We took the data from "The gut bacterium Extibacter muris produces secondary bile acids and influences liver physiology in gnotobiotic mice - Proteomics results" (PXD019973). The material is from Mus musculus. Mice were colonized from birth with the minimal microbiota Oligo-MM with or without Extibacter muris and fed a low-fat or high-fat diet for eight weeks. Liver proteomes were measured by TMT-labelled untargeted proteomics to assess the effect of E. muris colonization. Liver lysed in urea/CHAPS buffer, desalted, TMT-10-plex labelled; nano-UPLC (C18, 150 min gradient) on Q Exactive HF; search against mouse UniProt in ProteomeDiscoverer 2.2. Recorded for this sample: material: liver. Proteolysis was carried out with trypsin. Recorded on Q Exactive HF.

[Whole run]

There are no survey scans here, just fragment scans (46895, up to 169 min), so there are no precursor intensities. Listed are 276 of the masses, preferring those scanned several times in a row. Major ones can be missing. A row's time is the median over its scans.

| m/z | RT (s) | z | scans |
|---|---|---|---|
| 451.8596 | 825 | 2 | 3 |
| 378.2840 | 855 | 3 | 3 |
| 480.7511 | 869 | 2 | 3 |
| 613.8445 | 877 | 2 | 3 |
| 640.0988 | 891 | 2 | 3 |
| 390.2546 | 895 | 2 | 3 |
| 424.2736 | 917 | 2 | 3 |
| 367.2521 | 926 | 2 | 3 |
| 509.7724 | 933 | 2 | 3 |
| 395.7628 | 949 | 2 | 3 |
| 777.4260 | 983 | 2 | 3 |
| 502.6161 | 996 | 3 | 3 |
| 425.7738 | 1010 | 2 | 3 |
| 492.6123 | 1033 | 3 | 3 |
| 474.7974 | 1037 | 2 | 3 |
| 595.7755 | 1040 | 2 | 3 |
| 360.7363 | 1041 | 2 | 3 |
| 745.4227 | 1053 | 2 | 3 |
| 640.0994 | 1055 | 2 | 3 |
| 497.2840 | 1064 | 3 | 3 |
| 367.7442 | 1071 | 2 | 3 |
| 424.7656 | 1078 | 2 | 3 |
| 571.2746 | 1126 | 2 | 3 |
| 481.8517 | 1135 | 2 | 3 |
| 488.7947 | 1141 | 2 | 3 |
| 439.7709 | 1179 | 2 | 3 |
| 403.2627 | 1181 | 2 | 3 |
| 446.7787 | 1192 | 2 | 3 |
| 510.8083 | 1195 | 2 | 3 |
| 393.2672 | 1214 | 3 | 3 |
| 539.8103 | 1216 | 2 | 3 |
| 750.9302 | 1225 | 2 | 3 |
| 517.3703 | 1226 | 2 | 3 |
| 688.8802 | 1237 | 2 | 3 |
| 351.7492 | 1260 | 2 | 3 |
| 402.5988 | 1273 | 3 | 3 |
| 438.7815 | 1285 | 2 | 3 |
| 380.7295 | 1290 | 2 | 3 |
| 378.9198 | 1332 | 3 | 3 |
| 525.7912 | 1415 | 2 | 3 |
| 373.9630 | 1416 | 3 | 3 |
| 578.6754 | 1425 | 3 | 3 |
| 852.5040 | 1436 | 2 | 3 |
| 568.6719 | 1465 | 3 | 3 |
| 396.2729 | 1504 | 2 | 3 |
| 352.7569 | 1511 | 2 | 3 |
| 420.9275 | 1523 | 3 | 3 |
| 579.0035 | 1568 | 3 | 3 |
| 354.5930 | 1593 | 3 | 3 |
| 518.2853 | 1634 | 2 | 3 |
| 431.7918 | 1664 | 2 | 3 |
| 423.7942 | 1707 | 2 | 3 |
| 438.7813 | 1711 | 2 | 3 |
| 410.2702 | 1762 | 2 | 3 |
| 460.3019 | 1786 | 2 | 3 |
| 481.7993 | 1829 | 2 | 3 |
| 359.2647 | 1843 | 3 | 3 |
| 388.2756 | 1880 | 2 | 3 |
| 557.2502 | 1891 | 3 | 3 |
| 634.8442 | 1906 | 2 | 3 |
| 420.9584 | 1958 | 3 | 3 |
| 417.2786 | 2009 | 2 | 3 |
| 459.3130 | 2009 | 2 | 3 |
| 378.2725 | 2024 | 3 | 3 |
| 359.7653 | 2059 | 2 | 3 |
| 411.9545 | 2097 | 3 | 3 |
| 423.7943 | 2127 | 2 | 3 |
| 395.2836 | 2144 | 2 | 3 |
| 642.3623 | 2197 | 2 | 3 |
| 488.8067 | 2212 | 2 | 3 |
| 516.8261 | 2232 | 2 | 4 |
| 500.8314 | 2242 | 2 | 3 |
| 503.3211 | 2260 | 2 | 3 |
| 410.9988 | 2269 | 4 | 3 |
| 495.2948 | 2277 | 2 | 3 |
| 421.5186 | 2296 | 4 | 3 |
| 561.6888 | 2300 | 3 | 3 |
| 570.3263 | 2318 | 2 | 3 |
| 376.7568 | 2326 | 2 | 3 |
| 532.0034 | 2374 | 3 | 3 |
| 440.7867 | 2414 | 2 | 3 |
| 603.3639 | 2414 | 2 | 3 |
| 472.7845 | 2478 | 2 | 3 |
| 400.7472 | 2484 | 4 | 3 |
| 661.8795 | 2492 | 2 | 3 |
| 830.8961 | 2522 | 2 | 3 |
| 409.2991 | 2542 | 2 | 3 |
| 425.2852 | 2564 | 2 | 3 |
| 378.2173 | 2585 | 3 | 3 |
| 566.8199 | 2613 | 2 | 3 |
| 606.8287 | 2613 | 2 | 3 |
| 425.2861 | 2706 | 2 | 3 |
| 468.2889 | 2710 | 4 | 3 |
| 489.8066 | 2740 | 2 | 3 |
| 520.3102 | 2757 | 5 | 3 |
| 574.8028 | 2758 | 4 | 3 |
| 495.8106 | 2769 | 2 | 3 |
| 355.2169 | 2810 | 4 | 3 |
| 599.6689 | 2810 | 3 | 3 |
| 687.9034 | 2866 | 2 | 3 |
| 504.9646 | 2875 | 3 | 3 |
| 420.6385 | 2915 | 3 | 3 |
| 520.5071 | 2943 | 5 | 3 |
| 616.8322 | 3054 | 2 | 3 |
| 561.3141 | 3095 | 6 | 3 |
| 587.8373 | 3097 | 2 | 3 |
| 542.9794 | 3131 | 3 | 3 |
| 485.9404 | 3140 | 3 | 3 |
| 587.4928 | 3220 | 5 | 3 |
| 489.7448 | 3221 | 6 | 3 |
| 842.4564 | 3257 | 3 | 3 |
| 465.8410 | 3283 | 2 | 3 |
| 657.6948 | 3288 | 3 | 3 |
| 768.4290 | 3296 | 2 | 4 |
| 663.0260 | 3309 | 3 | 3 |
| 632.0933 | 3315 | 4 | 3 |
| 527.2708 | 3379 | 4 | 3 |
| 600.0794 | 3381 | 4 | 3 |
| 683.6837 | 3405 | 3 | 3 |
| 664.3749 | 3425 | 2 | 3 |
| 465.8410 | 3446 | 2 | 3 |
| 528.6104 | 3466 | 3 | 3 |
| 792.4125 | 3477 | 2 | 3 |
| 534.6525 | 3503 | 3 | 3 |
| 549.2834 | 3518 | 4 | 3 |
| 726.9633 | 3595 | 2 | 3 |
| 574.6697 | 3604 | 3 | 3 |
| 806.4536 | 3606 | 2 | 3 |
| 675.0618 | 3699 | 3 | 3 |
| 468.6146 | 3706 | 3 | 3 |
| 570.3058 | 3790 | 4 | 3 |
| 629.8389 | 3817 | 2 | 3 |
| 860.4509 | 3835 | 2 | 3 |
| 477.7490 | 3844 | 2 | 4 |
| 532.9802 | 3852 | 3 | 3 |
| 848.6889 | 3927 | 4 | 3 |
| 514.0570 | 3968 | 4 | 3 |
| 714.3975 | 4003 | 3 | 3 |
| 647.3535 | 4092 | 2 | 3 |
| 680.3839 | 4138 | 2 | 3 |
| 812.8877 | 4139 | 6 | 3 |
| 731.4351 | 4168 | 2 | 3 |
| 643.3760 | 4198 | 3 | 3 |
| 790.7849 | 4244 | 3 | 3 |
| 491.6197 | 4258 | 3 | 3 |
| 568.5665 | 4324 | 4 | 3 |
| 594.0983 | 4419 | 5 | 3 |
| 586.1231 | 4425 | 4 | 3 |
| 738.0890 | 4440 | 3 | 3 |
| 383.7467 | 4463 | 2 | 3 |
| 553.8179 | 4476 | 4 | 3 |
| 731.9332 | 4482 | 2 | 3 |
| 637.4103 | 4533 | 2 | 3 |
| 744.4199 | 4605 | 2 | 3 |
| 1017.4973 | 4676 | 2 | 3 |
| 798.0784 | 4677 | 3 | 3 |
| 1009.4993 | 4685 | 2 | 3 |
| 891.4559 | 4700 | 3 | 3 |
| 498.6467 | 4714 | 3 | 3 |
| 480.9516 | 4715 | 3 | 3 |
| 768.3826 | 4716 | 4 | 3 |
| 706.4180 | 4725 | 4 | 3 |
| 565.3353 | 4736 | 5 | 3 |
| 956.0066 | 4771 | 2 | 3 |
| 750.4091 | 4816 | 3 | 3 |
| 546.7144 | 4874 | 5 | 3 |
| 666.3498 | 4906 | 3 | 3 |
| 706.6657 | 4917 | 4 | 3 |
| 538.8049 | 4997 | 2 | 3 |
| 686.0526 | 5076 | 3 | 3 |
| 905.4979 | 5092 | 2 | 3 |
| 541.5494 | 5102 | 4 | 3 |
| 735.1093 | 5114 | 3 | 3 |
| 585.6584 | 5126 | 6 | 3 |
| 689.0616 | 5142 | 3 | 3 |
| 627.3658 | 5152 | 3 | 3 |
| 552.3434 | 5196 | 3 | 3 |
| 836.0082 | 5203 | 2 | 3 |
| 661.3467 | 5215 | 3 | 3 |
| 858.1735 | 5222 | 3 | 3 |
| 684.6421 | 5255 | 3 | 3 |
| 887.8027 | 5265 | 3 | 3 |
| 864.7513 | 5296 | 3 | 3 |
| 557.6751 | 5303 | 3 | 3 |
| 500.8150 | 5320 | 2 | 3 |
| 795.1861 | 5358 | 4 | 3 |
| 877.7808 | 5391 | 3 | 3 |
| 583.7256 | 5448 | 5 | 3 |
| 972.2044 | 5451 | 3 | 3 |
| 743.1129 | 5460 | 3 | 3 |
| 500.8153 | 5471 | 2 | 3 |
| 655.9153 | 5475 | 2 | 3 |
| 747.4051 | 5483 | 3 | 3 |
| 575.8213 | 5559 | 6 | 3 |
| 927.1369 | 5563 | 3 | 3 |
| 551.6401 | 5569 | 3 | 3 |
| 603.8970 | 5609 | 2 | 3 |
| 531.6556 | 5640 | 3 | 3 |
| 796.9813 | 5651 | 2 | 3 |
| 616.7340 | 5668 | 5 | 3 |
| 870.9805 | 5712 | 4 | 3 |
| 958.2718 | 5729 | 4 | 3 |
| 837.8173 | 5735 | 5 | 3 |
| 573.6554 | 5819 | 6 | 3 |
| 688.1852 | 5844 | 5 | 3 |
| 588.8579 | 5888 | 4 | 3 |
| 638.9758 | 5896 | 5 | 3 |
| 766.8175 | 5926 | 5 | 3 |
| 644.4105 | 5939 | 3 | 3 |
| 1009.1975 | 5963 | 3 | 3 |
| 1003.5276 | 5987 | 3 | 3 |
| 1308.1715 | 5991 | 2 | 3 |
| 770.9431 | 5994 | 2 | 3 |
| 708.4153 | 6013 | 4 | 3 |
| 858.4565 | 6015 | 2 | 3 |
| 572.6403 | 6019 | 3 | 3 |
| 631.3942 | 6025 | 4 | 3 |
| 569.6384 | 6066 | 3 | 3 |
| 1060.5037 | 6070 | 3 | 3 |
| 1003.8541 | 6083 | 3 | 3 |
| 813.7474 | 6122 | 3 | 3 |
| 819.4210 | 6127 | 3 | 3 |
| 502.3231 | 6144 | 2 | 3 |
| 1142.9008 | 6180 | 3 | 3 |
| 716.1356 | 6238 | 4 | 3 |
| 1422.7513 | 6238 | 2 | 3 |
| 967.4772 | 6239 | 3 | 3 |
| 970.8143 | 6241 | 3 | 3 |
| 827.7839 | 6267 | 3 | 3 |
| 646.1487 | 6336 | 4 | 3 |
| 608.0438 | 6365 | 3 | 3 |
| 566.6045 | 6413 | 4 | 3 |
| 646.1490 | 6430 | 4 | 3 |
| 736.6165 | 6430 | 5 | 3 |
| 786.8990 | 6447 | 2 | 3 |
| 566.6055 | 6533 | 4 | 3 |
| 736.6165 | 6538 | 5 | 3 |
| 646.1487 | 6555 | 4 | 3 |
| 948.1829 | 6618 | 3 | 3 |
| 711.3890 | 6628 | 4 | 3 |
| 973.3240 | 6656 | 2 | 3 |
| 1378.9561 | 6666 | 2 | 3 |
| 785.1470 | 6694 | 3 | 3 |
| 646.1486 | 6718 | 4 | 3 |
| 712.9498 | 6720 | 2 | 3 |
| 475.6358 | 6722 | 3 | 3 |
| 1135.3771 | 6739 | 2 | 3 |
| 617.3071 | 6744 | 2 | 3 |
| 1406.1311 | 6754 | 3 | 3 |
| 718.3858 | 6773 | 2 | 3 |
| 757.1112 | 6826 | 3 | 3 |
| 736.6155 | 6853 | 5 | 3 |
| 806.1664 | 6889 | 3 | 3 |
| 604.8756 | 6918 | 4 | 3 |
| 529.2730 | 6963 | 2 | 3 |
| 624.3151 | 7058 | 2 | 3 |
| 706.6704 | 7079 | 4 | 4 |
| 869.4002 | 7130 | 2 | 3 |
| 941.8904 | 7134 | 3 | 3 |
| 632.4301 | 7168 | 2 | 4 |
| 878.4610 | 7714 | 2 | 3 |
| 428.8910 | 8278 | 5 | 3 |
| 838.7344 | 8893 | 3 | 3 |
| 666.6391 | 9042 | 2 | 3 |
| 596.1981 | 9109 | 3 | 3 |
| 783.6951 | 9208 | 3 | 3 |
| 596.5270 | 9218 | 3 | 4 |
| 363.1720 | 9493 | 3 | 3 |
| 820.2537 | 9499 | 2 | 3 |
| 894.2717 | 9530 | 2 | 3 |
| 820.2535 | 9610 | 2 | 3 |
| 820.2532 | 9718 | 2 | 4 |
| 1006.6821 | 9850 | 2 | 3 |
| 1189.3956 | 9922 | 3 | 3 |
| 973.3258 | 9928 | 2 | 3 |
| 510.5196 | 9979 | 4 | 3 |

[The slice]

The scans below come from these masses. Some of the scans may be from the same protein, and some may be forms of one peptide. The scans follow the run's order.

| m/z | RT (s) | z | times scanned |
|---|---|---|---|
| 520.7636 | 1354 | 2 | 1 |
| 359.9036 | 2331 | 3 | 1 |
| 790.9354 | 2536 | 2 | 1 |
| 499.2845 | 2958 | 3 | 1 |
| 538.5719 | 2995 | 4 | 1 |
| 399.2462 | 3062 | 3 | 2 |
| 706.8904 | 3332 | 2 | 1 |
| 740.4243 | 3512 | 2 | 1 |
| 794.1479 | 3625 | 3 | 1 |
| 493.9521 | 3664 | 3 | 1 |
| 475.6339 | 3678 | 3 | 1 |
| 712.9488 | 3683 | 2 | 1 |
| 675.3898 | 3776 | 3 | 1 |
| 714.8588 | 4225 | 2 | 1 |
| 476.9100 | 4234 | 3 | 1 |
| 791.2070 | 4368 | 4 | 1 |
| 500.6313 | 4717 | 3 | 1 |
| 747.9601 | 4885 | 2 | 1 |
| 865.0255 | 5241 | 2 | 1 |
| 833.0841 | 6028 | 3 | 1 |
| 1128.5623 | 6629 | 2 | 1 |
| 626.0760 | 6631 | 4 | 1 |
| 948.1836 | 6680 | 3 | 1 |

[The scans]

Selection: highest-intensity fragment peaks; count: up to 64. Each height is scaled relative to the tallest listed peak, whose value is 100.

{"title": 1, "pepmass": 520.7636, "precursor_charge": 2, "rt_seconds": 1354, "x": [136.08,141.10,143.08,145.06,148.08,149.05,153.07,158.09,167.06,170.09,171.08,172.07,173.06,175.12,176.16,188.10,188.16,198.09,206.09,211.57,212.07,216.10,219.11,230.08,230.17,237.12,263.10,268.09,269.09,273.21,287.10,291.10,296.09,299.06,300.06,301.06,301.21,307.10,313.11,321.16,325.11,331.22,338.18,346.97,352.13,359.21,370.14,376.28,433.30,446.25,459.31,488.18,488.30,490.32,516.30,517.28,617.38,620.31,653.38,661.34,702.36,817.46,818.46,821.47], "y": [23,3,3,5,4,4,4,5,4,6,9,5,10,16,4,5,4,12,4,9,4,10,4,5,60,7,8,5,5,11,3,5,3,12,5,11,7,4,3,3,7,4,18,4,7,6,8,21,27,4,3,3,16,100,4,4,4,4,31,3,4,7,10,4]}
Labelled peaks: 376.28 is y1 +K[+229.1629], 433.30 is y2 +G, 490.32 is y3 +G, 653.38 is y4 +Y, 173.06 is b2 +GD, 287.10 is b3 +N, 269.09 is b3-H2O, 370.14 is b4-H2O, 145.06 is a2, 136.08 is immonium Y, 230.17 is tag ion
Candidate: GDNTYGGK[+229.1629]
Certainty: 0.99
Alternatives: nothing close

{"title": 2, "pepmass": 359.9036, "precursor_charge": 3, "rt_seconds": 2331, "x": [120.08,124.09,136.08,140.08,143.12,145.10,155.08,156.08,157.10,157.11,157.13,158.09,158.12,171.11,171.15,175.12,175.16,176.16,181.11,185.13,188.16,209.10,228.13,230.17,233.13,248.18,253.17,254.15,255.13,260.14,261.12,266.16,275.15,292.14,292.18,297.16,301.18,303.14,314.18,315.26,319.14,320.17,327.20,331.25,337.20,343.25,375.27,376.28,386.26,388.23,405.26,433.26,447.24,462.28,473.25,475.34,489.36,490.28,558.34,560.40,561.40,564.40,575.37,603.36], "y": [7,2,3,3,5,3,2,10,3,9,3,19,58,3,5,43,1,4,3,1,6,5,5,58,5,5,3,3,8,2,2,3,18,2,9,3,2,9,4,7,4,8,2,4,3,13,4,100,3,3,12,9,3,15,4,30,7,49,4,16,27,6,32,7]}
Labelled peaks: 376.28 is y1 +K[+229.1629], 475.34 is y2 +V, 320.17 is b2 +RY, 433.26 is b3 +I, 490.28 is b4 +G, 603.36 is b5 +I, 303.14 is b2-NH3, 473.25 is b4-NH3, 292.18 is a2, 405.26 is a3, 462.28 is a4, 575.37 is a5, 136.08 is immonium Y, 230.17 is tag ion
Candidate: RYIGIVK[+229.1629]
Certainty: 0.98
Alternatives: nothing close

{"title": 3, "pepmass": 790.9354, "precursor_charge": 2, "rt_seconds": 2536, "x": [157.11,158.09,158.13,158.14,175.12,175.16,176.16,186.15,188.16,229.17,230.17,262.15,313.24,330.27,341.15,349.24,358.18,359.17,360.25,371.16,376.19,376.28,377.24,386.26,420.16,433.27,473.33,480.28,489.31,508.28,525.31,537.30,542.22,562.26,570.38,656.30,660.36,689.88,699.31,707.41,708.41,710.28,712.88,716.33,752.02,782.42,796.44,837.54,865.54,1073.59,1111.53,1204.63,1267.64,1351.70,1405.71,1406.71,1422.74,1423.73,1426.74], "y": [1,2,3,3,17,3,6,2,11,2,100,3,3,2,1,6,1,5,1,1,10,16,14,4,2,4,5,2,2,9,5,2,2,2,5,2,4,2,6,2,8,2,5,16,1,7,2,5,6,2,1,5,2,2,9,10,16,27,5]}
Labelled peaks: 175.12 is y1 +R, 262.15 is y2 +S, 376.19 is y3 +N, 562.26 is y5 +GE, 716.33 is y7 +PG, 1073.59 is y8 +K[+229.1629], 537.30 is y8++, 1204.63 is y9 +M, 377.24 is b1 +[+229.1629]-F, 508.28 is b2 +M, 865.54 is b3 +K[+229.1629], 660.36 is b8++, 157.11 is y1-H2O, 158.09 is y1-NH3, 358.18 is y3-H2O, 359.17 is y3-NH3, 699.31 is y7-NH3, 349.24 is a1, 480.28 is a2, 837.54 is a3, 782.42 is p-NH3++, 341.15 is int. PGGE, 542.22 is int. PGGENS, 230.17 is tag ion
Candidate: [+229.1629]-FMK[+229.1629]PGGENSR
Certainty: 0.99
Alternatives: nothing close

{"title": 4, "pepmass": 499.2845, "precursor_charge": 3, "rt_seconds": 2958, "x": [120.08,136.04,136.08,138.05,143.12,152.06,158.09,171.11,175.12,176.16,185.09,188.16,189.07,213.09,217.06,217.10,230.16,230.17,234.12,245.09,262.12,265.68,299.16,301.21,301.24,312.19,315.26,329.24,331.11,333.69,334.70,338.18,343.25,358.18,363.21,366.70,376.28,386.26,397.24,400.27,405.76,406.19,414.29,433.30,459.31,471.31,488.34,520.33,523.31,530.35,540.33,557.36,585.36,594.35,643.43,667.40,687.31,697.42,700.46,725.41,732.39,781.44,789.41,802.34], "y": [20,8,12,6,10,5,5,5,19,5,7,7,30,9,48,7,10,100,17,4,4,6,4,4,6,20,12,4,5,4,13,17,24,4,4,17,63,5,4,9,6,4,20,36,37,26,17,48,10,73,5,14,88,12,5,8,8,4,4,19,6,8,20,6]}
Labelled peaks: 376.28 is y1 +K[+229.1629], 523.31 is y2 +M[+15.9949], 594.35 is y3 +A, 343.25 is b1 +[+229.1629]-I, 414.29 is b2 +A, 471.31 is b3 +G, 585.36 is b4 +N, 732.39 is b5 +M[+15.9949], 789.41 is b6 +G, 459.31 is y2-CH4SO, 530.35 is y3-CH4SO, 643.43 is y4-CH4SO, 700.46 is y5-CH4SO, 725.41 is b6-CH4SO, 315.26 is a1, 557.36 is a4, 230.17 is tag ion
Candidate: [+229.1629]-IAGNM[+15.9949]GLAM[+15.9949]K[+229.1629]
Certainty: 0.99
Alternatives: nothing close

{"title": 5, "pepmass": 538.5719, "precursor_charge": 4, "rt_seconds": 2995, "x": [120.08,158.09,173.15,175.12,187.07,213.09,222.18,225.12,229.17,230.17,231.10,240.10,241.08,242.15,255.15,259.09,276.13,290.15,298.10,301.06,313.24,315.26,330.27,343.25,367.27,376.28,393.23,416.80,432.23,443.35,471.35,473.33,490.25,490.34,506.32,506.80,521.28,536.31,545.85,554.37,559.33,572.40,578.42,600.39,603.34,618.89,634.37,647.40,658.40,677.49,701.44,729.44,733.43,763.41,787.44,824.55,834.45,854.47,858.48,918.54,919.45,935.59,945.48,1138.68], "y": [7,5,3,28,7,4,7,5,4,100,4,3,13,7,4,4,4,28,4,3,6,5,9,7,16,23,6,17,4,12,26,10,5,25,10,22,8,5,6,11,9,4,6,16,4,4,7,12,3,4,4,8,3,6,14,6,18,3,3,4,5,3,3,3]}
Labelled peaks: 376.28 is y1 +K[+229.1629], 367.27 is y2++ +K[+229.1629], 416.80 is y3++ +V, 490.34 is y4++ +F, 554.37 is y5++ +Q, 618.89 is y6++ +E, 647.40 is y7++ +G, 471.35 is b2 +K[+229.1629]L, 600.39 is b3 +E, 729.44 is b4 +E, 858.48 is b5 +E, 545.85 is y5-NH3++, 330.27 is a1, 443.35 is a2, 572.40 is a3, 701.44 is a4, 120.08 is immonium F, 230.17 is tag ion
Candidate: K[+229.1629]LEEEGEQFVK[+229.1629]K[+229.1629]
Certainty: 0.99
Alternatives: nothing close

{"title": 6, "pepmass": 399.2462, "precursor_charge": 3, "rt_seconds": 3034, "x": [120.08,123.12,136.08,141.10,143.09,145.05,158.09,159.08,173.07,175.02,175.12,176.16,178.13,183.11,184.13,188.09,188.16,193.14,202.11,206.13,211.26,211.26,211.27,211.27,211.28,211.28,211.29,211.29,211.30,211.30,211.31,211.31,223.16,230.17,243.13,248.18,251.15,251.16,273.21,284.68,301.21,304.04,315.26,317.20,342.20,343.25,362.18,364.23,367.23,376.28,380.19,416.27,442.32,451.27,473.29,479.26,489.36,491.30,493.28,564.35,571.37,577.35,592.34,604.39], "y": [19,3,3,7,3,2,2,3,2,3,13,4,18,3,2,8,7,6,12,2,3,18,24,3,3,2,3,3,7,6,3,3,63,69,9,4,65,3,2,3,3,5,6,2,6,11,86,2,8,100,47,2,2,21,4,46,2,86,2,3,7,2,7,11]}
Labelled peaks: 376.28 is y1 +K[+229.1629], 491.30 is y2 +D, 604.39 is y3 +I, 473.29 is y6++ +EVL, 251.15 is b2 +HI, 380.19 is b3 +E, 479.26 is b4 +V, 592.34 is b5 +L, 362.18 is b3-H2O, 223.16 is a2, 451.27 is a4, 564.35 is a5, 243.13 is int. IE, 342.20 is int. IEV, 230.17 is tag ion
Candidate: HIEVLIDK[+229.1629]
Certainty: 0.99
Alternatives: nothing close

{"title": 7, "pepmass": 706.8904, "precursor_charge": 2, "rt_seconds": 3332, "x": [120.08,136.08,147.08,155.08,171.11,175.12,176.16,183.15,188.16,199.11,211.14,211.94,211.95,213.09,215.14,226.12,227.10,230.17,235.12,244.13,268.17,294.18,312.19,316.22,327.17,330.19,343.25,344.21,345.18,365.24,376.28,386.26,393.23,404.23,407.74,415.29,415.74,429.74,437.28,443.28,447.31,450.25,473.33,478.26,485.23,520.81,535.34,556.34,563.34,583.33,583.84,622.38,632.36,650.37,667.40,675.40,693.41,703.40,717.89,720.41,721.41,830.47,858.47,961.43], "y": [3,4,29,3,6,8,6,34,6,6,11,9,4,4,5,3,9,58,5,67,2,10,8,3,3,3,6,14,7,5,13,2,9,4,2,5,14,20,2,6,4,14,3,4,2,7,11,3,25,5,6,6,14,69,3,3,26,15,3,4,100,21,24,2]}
Labelled peaks: 147.08 is y1 +Q, 244.13 is y2 +P, 345.18 is y3 +T, 393.23 is b1 +[+229.1629]-Y, 450.25 is b2 +G, 563.34 is b3 +L, 650.37 is b4 +S, 721.41 is b5 +A, 858.47 is b6 +H, 429.74 is b6++, 478.26 is b7++ +P, 226.12 is y2-H2O, 227.10 is y2-NH3, 327.17 is y3-H2O, 632.36 is b4-H2O, 703.40 is b5-H2O, 365.24 is a1, 535.34 is a3, 622.38 is a4, 693.41 is a5, 830.47 is a6, 171.11 is int. GL, 183.15 is int. PI-CO, 199.11 is int. TP, 211.14 is int. PI, 215.14 is int. IT, 235.12 is int. HP, 294.18 is int. PIT-H2O, 312.19 is int. PIT, 136.08 is immonium Y, 230.17 is tag ion
Candidate: [+229.1629]-YGLSAHPITPQ
Certainty: 0.99
Alternatives: nothing close

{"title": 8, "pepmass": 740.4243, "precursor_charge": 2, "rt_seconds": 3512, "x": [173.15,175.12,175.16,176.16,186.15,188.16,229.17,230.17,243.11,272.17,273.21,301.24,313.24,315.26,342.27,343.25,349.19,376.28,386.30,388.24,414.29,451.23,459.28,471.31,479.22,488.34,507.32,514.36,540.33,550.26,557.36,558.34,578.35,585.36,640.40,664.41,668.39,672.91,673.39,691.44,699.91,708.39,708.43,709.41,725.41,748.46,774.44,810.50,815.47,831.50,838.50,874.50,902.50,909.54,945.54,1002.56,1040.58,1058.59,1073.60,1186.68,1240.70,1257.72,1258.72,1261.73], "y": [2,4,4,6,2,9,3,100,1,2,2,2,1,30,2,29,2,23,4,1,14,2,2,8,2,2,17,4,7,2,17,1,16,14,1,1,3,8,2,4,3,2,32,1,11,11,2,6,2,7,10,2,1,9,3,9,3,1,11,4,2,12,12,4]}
Relative to scan 4, this peptide measures about 16.00 Da lighter. Shared peaks include scan 4's b1, b2, b3, b4 and y1. Moved by the same mass: scan 4's y2 to 507.32, y3 to 578.35.
Labelled peaks: 376.28 is y1 +K[+229.1629], 507.32 is y2 +M, 578.35 is y3 +A, 691.44 is y4 +L, 748.46 is y5 +G, 343.25 is b1 +[+229.1629]-I, 414.29 is b2 +A, 471.31 is b3 +G, 585.36 is b4 +N, 902.50 is b7 +M[+15.9949]GL, 831.50 is y6-CH4SO, 945.54 is y7-CH4SO, 1002.56 is y8-CH4SO, 1073.60 is y9-CH4SO, 668.39 is b5-CH4SO, 725.41 is b6-CH4SO, 838.50 is b7-CH4SO, 909.54 is b8-CH4SO, 1040.58 is b9-CH4SO, 315.26 is a1, 386.30 is a2, 557.36 is a4, 874.50 is a7, 708.43 is p-CH4SO++, 243.11 is int. AGN, 230.17 is tag ion
Candidate: [+229.1629]-IAGNM[+15.9949]GLAMK[+229.1629]
Certainty: 0.99
Alternatives: nothing close

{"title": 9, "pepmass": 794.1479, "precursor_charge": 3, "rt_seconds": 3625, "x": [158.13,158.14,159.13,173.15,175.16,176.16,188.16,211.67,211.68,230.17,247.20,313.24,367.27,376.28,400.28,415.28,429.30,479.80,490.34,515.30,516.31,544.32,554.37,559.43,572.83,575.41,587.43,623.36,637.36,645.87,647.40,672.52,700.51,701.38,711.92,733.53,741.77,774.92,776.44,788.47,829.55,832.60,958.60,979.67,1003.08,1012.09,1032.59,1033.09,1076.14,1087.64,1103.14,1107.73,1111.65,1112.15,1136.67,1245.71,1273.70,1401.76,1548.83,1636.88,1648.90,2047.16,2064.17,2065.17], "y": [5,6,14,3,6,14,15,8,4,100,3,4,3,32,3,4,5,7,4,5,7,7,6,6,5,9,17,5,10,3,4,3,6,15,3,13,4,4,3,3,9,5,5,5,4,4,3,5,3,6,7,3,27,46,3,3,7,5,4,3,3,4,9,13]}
Against scan 5, this peptide measures about 229.16 Da heavier. The peaks in common include that scan's y1, y2++, y4++, y5++ and y7++. Shifted by that mass: scan 5's b2 to 700.51, b3 to 829.55, b4 to 958.60, b5 to 1087.64.
Labelled peaks: 376.28 is y1 +K[+229.1629], 733.53 is y2 +K[+229.1629], 367.27 is y2++, 832.60 is y3 +V, 979.67 is y4 +F, 490.34 is y4++, 1107.73 is y5 +Q, 554.37 is y5++, 647.40 is y7++ +GE, 711.92 is y8++ +E, 776.44 is y9++ +E, 587.43 is b1 +[+229.1629]-K[+229.1629], 700.51 is b2 +L, 829.55 is b3 +E, 415.28 is b3++, 958.60 is b4 +E, 479.80 is b4++, 1087.64 is b5 +E, 544.32 is b5++, 572.83 is b6++ +G, 1273.70 is b7 +E, 637.36 is b7++, 1401.76 is b8 +Q, 701.38 is b8++, 1548.83 is b9 +F, 774.92 is b9++, 1003.08 is b11++ +VK[+229.1629], 559.43 is a1, 672.52 is a2, 1245.71 is a7, 788.47 is p-NH3+++, 230.17 is tag ion
Candidate: [+229.1629]-K[+229.1629]LEEEGEQFVK[+229.1629]K[+229.1629]
Certainty: 0.99
Alternatives: nothing close

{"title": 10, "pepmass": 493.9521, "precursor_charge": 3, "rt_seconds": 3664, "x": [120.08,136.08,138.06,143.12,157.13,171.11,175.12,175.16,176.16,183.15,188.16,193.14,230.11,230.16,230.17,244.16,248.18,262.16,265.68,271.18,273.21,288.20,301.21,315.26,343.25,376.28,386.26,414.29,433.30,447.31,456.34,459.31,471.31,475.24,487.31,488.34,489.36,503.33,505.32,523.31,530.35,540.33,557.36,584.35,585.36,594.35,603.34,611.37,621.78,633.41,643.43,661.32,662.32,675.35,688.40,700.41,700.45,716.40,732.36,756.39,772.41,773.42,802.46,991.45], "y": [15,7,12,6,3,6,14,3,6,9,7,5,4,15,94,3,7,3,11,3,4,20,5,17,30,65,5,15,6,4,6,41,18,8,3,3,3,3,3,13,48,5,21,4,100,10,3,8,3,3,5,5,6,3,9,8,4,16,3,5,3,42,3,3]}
Same neutral mass as scan 8, at another charge, but 3 min later. A modification may sit on another residue here, which would move the fragments between the two sites. Recurring here: that scan's b1, b2, b3, b4 and y1.
Labelled peaks: 376.28 is y1 +K[+229.1629], 523.31 is y2 +M[+15.9949], 262.16 is y2++, 594.35 is y3 +A, 343.25 is b1 +[+229.1629]-I, 414.29 is b2 +A, 471.31 is b3 +G, 585.36 is b4 +N, 716.40 is b5 +M, 773.42 is b6 +G, 459.31 is y2-CH4SO, 230.16 is y2-CH4SO++, 530.35 is y3-CH4SO, 643.43 is y4-CH4SO, 700.45 is y5-CH4SO, 756.39 is b6-NH3, 315.26 is a1, 557.36 is a4, 688.40 is a5, 143.12 is int. GL-CO, 171.11 is int. GL, 230.17 is tag ion
Candidate: [+229.1629]-IAGNMGLAM[+15.9949]K[+229.1629]
Certainty: 0.99
Alternatives: nothing close

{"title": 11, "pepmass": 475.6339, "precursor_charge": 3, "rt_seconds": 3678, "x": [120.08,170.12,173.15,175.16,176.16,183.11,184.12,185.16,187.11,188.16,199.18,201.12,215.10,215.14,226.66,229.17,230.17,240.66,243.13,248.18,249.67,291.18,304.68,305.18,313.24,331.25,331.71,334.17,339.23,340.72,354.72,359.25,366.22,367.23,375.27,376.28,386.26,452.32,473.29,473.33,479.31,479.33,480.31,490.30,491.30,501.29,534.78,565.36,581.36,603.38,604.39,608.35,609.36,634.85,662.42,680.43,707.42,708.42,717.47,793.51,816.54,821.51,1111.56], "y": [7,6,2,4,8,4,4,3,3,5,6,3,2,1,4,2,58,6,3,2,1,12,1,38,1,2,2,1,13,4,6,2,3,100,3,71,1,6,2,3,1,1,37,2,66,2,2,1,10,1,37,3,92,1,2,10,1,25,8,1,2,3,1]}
Compared with scan 6, the neutral mass is about 229.16 Da heavier. Recurring here: that scan's y1, y2, y3 and y6++. Moved by the same mass: that scan's b2 to 480.31, b3 to 609.36, b4 to 708.42, b5 to 821.51.
Labelled peaks: 376.28 is y1 +K[+229.1629], 491.30 is y2 +D, 604.39 is y3 +I, 717.47 is y4 +L, 816.54 is y5 +V, 473.29 is y6++ +E, 367.23 is b1 +[+229.1629]-H, 184.12 is b1++, 480.31 is b2 +I, 240.66 is b2++, 609.36 is b3 +E, 305.18 is b3++, 708.42 is b4 +V, 354.72 is b4++, 821.51 is b5 +L, 359.25 is y1-NH3, 339.23 is a1, 452.32 is a2, 581.36 is a3, 680.43 is a4, 793.51 is a5, 215.14 is int. IE-CO, 243.13 is int. IE, 230.17 is tag ion
Candidate: [+229.1629]-HIEVLIDK[+229.1629]
Certainty: 0.99
Alternatives: nothing close

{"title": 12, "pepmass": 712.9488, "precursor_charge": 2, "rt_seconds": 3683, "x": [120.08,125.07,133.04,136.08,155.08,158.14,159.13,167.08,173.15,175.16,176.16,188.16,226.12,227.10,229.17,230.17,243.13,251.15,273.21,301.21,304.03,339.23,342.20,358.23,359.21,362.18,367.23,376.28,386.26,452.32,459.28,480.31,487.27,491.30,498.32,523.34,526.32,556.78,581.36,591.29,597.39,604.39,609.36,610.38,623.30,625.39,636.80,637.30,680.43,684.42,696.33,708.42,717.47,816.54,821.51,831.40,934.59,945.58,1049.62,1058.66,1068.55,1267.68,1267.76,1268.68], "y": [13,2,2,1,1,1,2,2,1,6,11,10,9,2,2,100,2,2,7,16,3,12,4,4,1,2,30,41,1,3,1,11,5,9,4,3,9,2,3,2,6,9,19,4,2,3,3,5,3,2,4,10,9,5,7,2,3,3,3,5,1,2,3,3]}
Same neutral mass as scan 11, at another charge and at about the same time. The peaks in common include that scan's b3, b4, b5, y1, y2, y3, y4 and y5.
Labelled peaks: 376.28 is y1 +K[+229.1629], 491.30 is y2 +D, 604.39 is y3 +I, 717.47 is y4 +L, 816.54 is y5 +V, 945.58 is y6 +E, 1058.66 is y7 +I, 367.23 is b1 +[+229.1629]-H, 480.31 is b2 +I, 609.36 is b3 +E, 708.42 is b4 +V, 821.51 is b5 +L, 934.59 is b6 +I, 1049.62 is b7 +D, 339.23 is a1, 452.32 is a2, 581.36 is a3, 680.43 is a4, 342.20 is int. IEV, 230.17 is tag ion
Candidate: [+229.1629]-HIEVLIDK[+229.1629]
Certainty: 0.99
Alternatives: nothing close

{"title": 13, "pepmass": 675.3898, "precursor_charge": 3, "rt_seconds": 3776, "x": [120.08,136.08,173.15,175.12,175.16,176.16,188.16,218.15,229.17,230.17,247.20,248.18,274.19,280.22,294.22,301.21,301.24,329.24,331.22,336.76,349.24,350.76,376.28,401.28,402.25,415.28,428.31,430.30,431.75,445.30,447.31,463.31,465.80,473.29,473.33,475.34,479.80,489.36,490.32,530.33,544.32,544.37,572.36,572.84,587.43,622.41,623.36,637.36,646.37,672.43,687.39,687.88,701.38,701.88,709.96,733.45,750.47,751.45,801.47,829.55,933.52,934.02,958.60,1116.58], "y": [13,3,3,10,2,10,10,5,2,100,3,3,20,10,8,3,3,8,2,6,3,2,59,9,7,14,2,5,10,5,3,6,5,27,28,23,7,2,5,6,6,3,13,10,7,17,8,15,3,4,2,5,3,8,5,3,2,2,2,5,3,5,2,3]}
Against scan 9, this peptide measures about 356.27 Da lighter. The peaks in common include scan 9's b3, b3++, b4, b4++, b5++, b6++, b7++ and y1. Shifted by that mass: scan 9's y5 to 751.45 (y4 here).
Labelled peaks: 376.28 is y1 +K[+229.1629], 475.34 is y2 +V, 622.41 is y3 +F, 751.45 is y4 +Q[+0.9840], 587.43 is b1 +[+229.1629]-K[+229.1629], 294.22 is b1++, 350.76 is b2++ +L, 829.55 is b3 +E, 415.28 is b3++, 958.60 is b4 +E, 479.80 is b4++, 544.32 is b5++ +E, 572.84 is b6++ +G, 637.36 is b7++ +E, 701.88 is b8++ +Q[+0.9840], 733.45 is y4-H2O, 431.75 is y5-H2O++, 120.08 is immonium F, 230.17 is tag ion
Candidate: [+229.1629]-K[+229.1629]LEEEGEQ[+0.9840]FVK[+229.1629]
Certainty: 0.85
Alternatives: [+229.1629]-K[+229.1629]LEEEGEQFVK[+229.1629] at M+1, 0.15

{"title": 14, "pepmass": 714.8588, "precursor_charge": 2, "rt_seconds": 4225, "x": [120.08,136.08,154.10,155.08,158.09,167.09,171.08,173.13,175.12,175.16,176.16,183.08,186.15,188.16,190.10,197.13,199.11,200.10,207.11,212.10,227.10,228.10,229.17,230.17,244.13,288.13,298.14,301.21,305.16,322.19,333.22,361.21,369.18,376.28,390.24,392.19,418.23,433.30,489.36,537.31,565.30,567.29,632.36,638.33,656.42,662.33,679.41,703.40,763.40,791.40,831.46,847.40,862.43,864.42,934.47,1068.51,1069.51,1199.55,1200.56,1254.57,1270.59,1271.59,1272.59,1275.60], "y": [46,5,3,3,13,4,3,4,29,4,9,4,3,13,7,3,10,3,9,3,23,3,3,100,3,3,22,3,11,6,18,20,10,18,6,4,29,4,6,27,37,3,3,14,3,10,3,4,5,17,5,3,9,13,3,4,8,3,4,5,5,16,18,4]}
Labelled peaks: 175.12 is y1 +R, 322.19 is y2 +F, 567.29 is y5 +ASS, 638.33 is y6 +A, 864.42 is y8 +PE, 1068.51 is y10 +GF, 361.21 is b1 +[+229.1629]-M, 418.23 is b2 +G, 565.30 is b3 +F, 791.40 is b5 +PE, 862.43 is b6 +A, 158.09 is y1-NH3, 305.16 is y2-NH3, 392.19 is y3-NH3, 847.40 is y8-NH3, 333.22 is a1, 390.24 is a2, 537.31 is a3, 763.40 is a5, 199.11 is int. PE-CO, 227.10 is int. PE, 298.14 is int. PEA, 369.18 is int. PEAA, 120.08 is immonium F, 230.17 is tag ion
Candidate: [+229.1629]-MGFPEAASSFR
Certainty: 0.99
Alternatives: nothing close

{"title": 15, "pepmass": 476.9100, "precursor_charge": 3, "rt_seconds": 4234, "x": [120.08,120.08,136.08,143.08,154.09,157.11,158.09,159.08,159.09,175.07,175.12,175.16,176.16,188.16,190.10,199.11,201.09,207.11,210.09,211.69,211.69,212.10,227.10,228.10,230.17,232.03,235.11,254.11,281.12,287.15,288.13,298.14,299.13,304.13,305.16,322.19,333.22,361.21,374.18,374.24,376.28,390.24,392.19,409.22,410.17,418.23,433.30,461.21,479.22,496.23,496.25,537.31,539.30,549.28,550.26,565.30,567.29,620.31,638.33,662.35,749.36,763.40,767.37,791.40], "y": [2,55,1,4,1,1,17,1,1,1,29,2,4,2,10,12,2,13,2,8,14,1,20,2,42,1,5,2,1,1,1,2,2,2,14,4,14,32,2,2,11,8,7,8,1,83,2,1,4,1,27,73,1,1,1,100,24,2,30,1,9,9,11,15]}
Same neutral mass as scan 14, in a different charge state and at about the same time. The peaks in common include scan 14's b1, b2, b3, b5, y1, y2, y5 and y6.
Labelled peaks: 175.12 is y1 +R, 322.19 is y2 +F, 409.22 is y3 +S, 496.25 is y4 +S, 567.29 is y5 +A, 638.33 is y6 +A, 767.37 is y7 +E, 361.21 is b1 +[+229.1629]-M, 418.23 is b2 +G, 565.30 is b3 +F, 662.35 is b4 +P, 791.40 is b5 +E, 157.11 is y1-H2O, 158.09 is y1-NH3, 305.16 is y2-NH3, 392.19 is y3-NH3, 479.22 is y4-NH3, 549.28 is y5-H2O, 550.26 is y5-NH3, 620.31 is y6-H2O, 749.36 is y7-H2O, 333.22 is a1, 390.24 is a2, 537.31 is a3, 763.40 is a5, 143.08 is int. AA, 159.08 is int. AS, 175.07 is int. SS, 199.11 is int. PE-CO, 201.09 is int. EA, 207.11 is int. SF-CO, 227.10 is int. PE, 235.11 is int. SF, 298.14 is int. PEA, 120.08 is immonium F, 230.17 is tag ion
Candidate: [+229.1629]-MGFPEAASSFR
Certainty: 0.99
Alternatives: nothing close

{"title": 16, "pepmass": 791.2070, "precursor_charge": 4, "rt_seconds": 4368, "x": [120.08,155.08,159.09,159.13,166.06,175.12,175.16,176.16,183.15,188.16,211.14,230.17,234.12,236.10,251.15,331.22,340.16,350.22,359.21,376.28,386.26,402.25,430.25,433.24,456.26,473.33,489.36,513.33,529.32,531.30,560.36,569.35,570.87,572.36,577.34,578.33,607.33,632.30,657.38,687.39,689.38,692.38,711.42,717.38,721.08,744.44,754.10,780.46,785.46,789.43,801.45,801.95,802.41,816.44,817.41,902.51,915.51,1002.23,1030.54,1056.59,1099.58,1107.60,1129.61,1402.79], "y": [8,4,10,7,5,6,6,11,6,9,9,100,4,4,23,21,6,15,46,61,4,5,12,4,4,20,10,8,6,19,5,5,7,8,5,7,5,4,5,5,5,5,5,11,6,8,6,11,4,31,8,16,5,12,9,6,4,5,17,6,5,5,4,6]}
Labelled peaks: 376.28 is y1 +K[+229.1629], 578.33 is y3 +SD, 692.38 is y4 +N, 789.43 is y5 +P, 902.51 is y6 +L, 780.46 is y11++, 359.21 is b1 +[+229.1629]-E, 430.25 is b2 +A, 531.30 is b3 +T, 717.38 is b4 +W, 816.44 is b5 +V, 915.51 is b6 +V, 1030.54 is b7 +D, 1129.61 is b8 +V, 801.45 is b10++ +K[+229.1629]N[+0.9840], 331.22 is a1, 402.25 is a2, 689.38 is a4, 183.15 is int. LP-CO, 211.14 is int. LP, 572.36 is int. DVK[+229.1629], 687.39 is int. DVK[+229.1629]N[+0.9840], 159.09 is immonium W, 230.17 is tag ion, 801.95 is b10++ iso1
Candidate: [+229.1629]-EATWVVDVK[+229.1629]N[+0.9840]GK[+229.1629]GSVLPNSDK[+229.1629] at M+1
Certainty: 0.90
Alternatives: nothing close

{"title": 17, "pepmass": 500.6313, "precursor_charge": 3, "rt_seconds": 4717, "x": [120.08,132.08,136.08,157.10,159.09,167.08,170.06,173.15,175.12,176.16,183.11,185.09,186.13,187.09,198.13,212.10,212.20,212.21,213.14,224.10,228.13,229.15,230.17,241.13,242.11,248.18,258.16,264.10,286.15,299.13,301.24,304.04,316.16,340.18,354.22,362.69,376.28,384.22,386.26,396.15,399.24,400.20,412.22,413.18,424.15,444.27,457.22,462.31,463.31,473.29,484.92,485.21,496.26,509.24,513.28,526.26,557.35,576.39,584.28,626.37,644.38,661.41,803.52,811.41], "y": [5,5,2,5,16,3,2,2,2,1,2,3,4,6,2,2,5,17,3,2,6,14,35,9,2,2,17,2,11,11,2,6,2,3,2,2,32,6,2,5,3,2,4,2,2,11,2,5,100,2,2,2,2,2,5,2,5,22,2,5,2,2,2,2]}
Labelled peaks: 376.28 is y1 +K[+229.1629], 463.31 is y2 +S, 576.39 is y3 +I, 803.52 is y6 +GGL, 286.15 is b2 +WV, 399.24 is b3 +I, 513.28 is b4 +N, 811.41 is b8, 496.26 is b4-NH3, 258.16 is a2, 157.10 is int. PS-CO, 167.08 is int. PS-H2O, 185.09 is int. PS, 212.10 is int. NP, 224.10 is int. PSG-H2O, 228.13 is int. IN, 242.11 is int. PSG, 299.13 is int. NPS, 412.22 is int. INPS, 159.09 is immonium W, 230.17 is tag ion
Candidate: WVINPSGGLISK[+229.1629]
Certainty: 0.99
Alternatives: nothing close

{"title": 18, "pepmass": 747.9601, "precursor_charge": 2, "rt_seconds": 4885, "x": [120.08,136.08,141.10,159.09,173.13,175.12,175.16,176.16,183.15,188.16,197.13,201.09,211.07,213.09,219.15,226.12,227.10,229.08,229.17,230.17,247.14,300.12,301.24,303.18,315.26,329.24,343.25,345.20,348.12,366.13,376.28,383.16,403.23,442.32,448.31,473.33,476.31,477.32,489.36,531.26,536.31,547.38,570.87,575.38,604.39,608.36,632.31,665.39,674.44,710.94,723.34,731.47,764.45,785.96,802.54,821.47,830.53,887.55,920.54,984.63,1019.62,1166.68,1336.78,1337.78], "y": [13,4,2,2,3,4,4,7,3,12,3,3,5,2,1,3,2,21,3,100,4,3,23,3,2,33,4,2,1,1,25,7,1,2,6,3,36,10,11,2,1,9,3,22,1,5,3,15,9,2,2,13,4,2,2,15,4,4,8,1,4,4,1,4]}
Labelled peaks: 376.28 is y1 +K[+229.1629], 477.32 is y2 +T, 608.36 is y3 +M, 665.39 is y4 +G, 764.45 is y5 +V, 821.47 is y6 +G, 920.54 is y7 +V, 1019.62 is y8 +V, 1166.68 is y9 +F, 329.24 is b1 +[+229.1629]-V, 476.31 is b2 +F, 575.38 is b3 +V, 674.44 is b4 +V, 731.47 is b5 +G, 830.53 is b6 +V, 887.55 is b7 +G, 301.24 is a1, 448.31 is a2, 547.38 is a3, 802.54 is a6, 219.15 is int. FV-CO, 247.14 is int. FV, 403.23 is int. FVVG, 120.08 is immonium F, 230.17 is tag ion
Candidate: [+229.1629]-VFVVGVGMTK[+229.1629]
Certainty: 0.99
Alternatives: nothing close

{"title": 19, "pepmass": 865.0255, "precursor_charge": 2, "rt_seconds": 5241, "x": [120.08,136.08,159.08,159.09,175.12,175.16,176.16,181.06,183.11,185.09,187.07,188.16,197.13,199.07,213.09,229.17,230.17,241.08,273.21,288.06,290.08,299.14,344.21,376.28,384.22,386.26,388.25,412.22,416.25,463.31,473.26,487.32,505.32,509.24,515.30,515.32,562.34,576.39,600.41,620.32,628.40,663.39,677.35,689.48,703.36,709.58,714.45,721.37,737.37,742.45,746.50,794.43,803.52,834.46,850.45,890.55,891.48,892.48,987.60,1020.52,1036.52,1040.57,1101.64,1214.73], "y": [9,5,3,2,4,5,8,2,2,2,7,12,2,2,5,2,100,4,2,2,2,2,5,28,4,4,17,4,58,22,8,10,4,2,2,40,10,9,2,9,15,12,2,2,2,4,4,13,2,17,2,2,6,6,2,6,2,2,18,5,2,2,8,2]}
Against scan 17, the neutral mass is about 229.16 Da heavier. Shared peaks include that scan's y1, y2, y3 and y6. Moved by the same mass: that scan's b2 to 515.32, b3 to 628.40, b4 to 742.45, b8 to 1040.57.
Labelled peaks: 376.28 is y1 +K[+229.1629], 463.31 is y2 +S, 576.39 is y3 +I, 689.48 is y4 +L, 746.50 is y5 +G, 803.52 is y6 +G, 890.55 is y7 +S, 987.60 is y8 +P, 1101.64 is y9 +N, 1214.73 is y10 +I, 416.25 is b1 +[+229.1629]-W, 515.32 is b2 +V, 628.40 is b3 +I, 742.45 is b4 +N, 1040.57 is b8, 388.25 is a1, 487.32 is a2, 600.41 is a3, 714.45 is a4, 185.09 is int. PS, 299.14 is int. NPS, 412.22 is int. INPS, 159.09 is immonium W, 230.17 is tag ion
Candidate: [+229.1629]-WVINPSGGLISK[+229.1629]
Certainty: 0.99
Alternatives: nothing close

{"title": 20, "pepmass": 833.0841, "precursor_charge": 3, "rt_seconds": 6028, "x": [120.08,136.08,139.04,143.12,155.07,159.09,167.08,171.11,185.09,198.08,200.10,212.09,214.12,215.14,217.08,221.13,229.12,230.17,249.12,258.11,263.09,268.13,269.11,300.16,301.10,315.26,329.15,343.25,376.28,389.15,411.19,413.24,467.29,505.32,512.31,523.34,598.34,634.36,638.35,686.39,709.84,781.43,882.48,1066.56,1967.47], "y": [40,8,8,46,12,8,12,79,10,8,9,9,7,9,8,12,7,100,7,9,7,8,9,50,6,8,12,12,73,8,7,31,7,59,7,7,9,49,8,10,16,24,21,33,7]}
Labelled peaks: 376.28 is y1 +K[+229.1629], 505.32 is y2 +E, 634.36 is y3 +E, 781.43 is y4 +F, 882.48 is y5 +T, 1066.56 is y7 +PS, 171.11 is b2 +AV, 300.16 is b3 +E, 413.24 is b4 +I, 512.31 is b5 +V, 143.12 is a2, 167.08 is int. PS-H2O, 185.09 is int. PS, 200.10 is int. AQ, 217.08 is int. TD, 221.13 is int. TF-CO, 229.12 is int. VE, 249.12 is int. TF, 258.11 is int. QE, 263.09 is int. MM, 329.15 is int. AQE, 389.15 is int. QEM, 120.08 is immonium F, 230.17 is tag ion
Candidate: AVEIVAQEMMTDLPSTFEEK[+229.1629]
Certainty: 0.99
Alternatives: nothing close

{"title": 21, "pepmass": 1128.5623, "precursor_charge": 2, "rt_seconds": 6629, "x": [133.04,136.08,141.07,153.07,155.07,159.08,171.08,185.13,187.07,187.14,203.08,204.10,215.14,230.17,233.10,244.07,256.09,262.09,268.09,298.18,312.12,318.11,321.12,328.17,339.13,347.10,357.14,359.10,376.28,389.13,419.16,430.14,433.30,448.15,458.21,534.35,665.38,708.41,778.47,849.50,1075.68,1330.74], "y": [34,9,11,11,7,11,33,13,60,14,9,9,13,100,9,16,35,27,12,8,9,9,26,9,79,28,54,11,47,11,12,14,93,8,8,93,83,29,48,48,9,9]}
Labelled peaks: 376.28 is y1 +K[+229.1629], 433.30 is y2 +G, 534.35 is y3 +T, 665.38 is y4 +M, 778.47 is y5 +L, 849.50 is y6 +A, 1075.68 is y8 +LL, 187.07 is b2 +AD, 347.10 is b3 +C[+57.0215], 448.15 is b4 +T, 430.14 is b4-H2O, 159.08 is a2, 185.13 is int. LA, 187.14 is int. TI-CO, 203.08 is int. MA, 215.14 is int. TI, 233.10 is int. TM, 244.07 is int. C[+57.0215]T-H2O, 262.09 is int. C[+57.0215]T, 318.11 is int. MAD, 389.13 is int. ADSD, 419.16 is int. TMAD, 133.04 is immonium C(cam), 230.17 is tag ion
Candidate: ADC[+57.0215]TITMADSDLLALMTGK[+229.1629]
Certainty: 0.99
Alternatives: nothing close

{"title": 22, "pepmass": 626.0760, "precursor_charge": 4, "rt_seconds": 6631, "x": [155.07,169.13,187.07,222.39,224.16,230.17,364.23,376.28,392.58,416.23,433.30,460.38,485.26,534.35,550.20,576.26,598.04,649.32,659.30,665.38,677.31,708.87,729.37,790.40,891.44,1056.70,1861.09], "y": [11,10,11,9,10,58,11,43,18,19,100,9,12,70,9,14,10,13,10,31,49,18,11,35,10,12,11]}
Against scan 21, this peptide measures about 245.16 Da heavier. Shared peaks include scan 21's y1, y2, y3 and y4.
Labelled peaks: 376.28 is y1 +K[+229.1629], 433.30 is y2 +G, 534.35 is y3 +T, 665.38 is y4 +M, 416.23 is b2 +[+229.1629]-AD, 576.26 is b3 +C[+57.0215], 677.31 is b4 +T, 790.40 is b5 +I, 891.44 is b6 +T, 659.30 is b4-H2O, 649.32 is a4, 187.07 is int. AD, 230.17 is tag ion
Candidate: [+229.1629]-ADC[+57.0215]TITM[+15.9949]ADSDLLALMTGK[+229.1629]
Certainty: 0.98
Alternatives: nothing close

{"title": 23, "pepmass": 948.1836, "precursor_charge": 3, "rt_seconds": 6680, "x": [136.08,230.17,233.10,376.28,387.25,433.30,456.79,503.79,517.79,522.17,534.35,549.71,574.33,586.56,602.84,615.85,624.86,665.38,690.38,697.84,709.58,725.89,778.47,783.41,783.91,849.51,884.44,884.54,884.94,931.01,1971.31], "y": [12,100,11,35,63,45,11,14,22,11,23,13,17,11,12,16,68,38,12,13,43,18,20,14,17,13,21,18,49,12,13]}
Compared with scan 21, the neutral mass is about 586.42 Da heavier. The peaks in common include scan 21's y1, y2, y3, y4, y5 and y6.
Labelled peaks: 376.28 is y1 +K[+229.1629], 433.30 is y2 +G, 534.35 is y3 +T, 665.38 is y4 +M, 778.47 is y5 +L, 849.51 is y6 +A, 387.25 is b3++ +[+229.1629]-K[+229.1629]AD, 517.79 is b5++ +C[+57.0215]T, 574.33 is b6++ +I, 624.86 is b7++ +T, 690.38 is b8++ +M, 725.89 is b9++ +A, 783.41 is b10++ +D, 884.44 is b12++ +SD, 615.85 is b7-H2O++, 233.10 is int. TM, 230.17 is tag ion, 783.91 is b10++ iso1
Candidate: [+229.1629]-K[+229.1629]ADC[+57.0215]TITMADSDLLALMTGK[+229.1629]
Certainty: 0.99
Alternatives: nothing close

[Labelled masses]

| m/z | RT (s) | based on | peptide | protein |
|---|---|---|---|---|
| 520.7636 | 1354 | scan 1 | GDNTYGGK[+229.1629] | Scp2 |
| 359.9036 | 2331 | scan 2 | RYIGIVK[+229.1629] | Hnrnpf |
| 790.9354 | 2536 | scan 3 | [+229.1629]-FMK[+229.1629]PGGENSR | Scp2 |
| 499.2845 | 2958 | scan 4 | [+229.1629]-IAGNM[+15.9949]GLAM[+15.9949]K[+229.1629] | Scp2 |
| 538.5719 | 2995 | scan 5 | K[+229.1629]LEEEGEQFVK[+229.1629]K[+229.1629] | Scp2 |
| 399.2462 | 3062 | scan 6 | HIEVLIDK[+229.1629] | Scp2 |
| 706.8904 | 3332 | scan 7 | [+229.1629]-YGLSAHPITPQ | Scp2 |
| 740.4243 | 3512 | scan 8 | [+229.1629]-IAGNM[+15.9949]GLAMK[+229.1629] | Scp2 |
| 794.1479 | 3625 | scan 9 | [+229.1629]-K[+229.1629]LEEEGEQFVK[+229.1629]K[+229.1629] | Scp2 |
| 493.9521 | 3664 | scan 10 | [+229.1629]-IAGNMGLAM[+15.9949]K[+229.1629] | Scp2 |
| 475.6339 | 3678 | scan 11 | [+229.1629]-HIEVLIDK[+229.1629] | Scp2 |
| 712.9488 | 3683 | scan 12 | [+229.1629]-HIEVLIDK[+229.1629] | Scp2 |
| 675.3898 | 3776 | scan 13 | [+229.1629]-K[+229.1629]LEEEGEQ[+0.9840]FVK[+229.1629] | Scp2 |
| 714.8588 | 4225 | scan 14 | [+229.1629]-MGFPEAASSFR | Scp2 |
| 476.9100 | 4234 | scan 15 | [+229.1629]-MGFPEAASSFR | Scp2 |
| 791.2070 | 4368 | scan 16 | [+229.1629]-EATWVVDVK[+229.1629]N[+0.9840]GK[+229.1629]GSVLPNSDK[+229.1629] at M+1 | Scp2 |
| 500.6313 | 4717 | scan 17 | WVINPSGGLISK[+229.1629] | Scp2 |
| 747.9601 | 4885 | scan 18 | [+229.1629]-VFVVGVGMTK[+229.1629] | Scp2 |
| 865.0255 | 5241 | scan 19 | [+229.1629]-WVINPSGGLISK[+229.1629] | Scp2 |
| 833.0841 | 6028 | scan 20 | AVEIVAQEMMTDLPSTFEEK[+229.1629] | Scp2 |
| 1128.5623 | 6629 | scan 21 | ADC[+57.0215]TITMADSDLLALMTGK[+229.1629] | Scp2 |
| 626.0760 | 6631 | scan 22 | [+229.1629]-ADC[+57.0215]TITM[+15.9949]ADSDLLALMTGK[+229.1629] | Scp2 |
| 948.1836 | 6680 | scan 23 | [+229.1629]-K[+229.1629]ADC[+57.0215]TITMADSDLLALMTGK[+229.1629] | Scp2 |

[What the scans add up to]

- Scans 1, 3, 4, 5, 6, 7, 8, 9, 10, 11, 12, 13, 14, 15, 16, 17, 18, 19, 20, 21, 22 and 23: 14 peptides of Sterol carrier protein 2 (Scp2, P32020). These scans cover residues 14-33, 143-161, 251-270, 334-353, 405-415, 443-454, 471-511 and 525-534 of its 547 residues.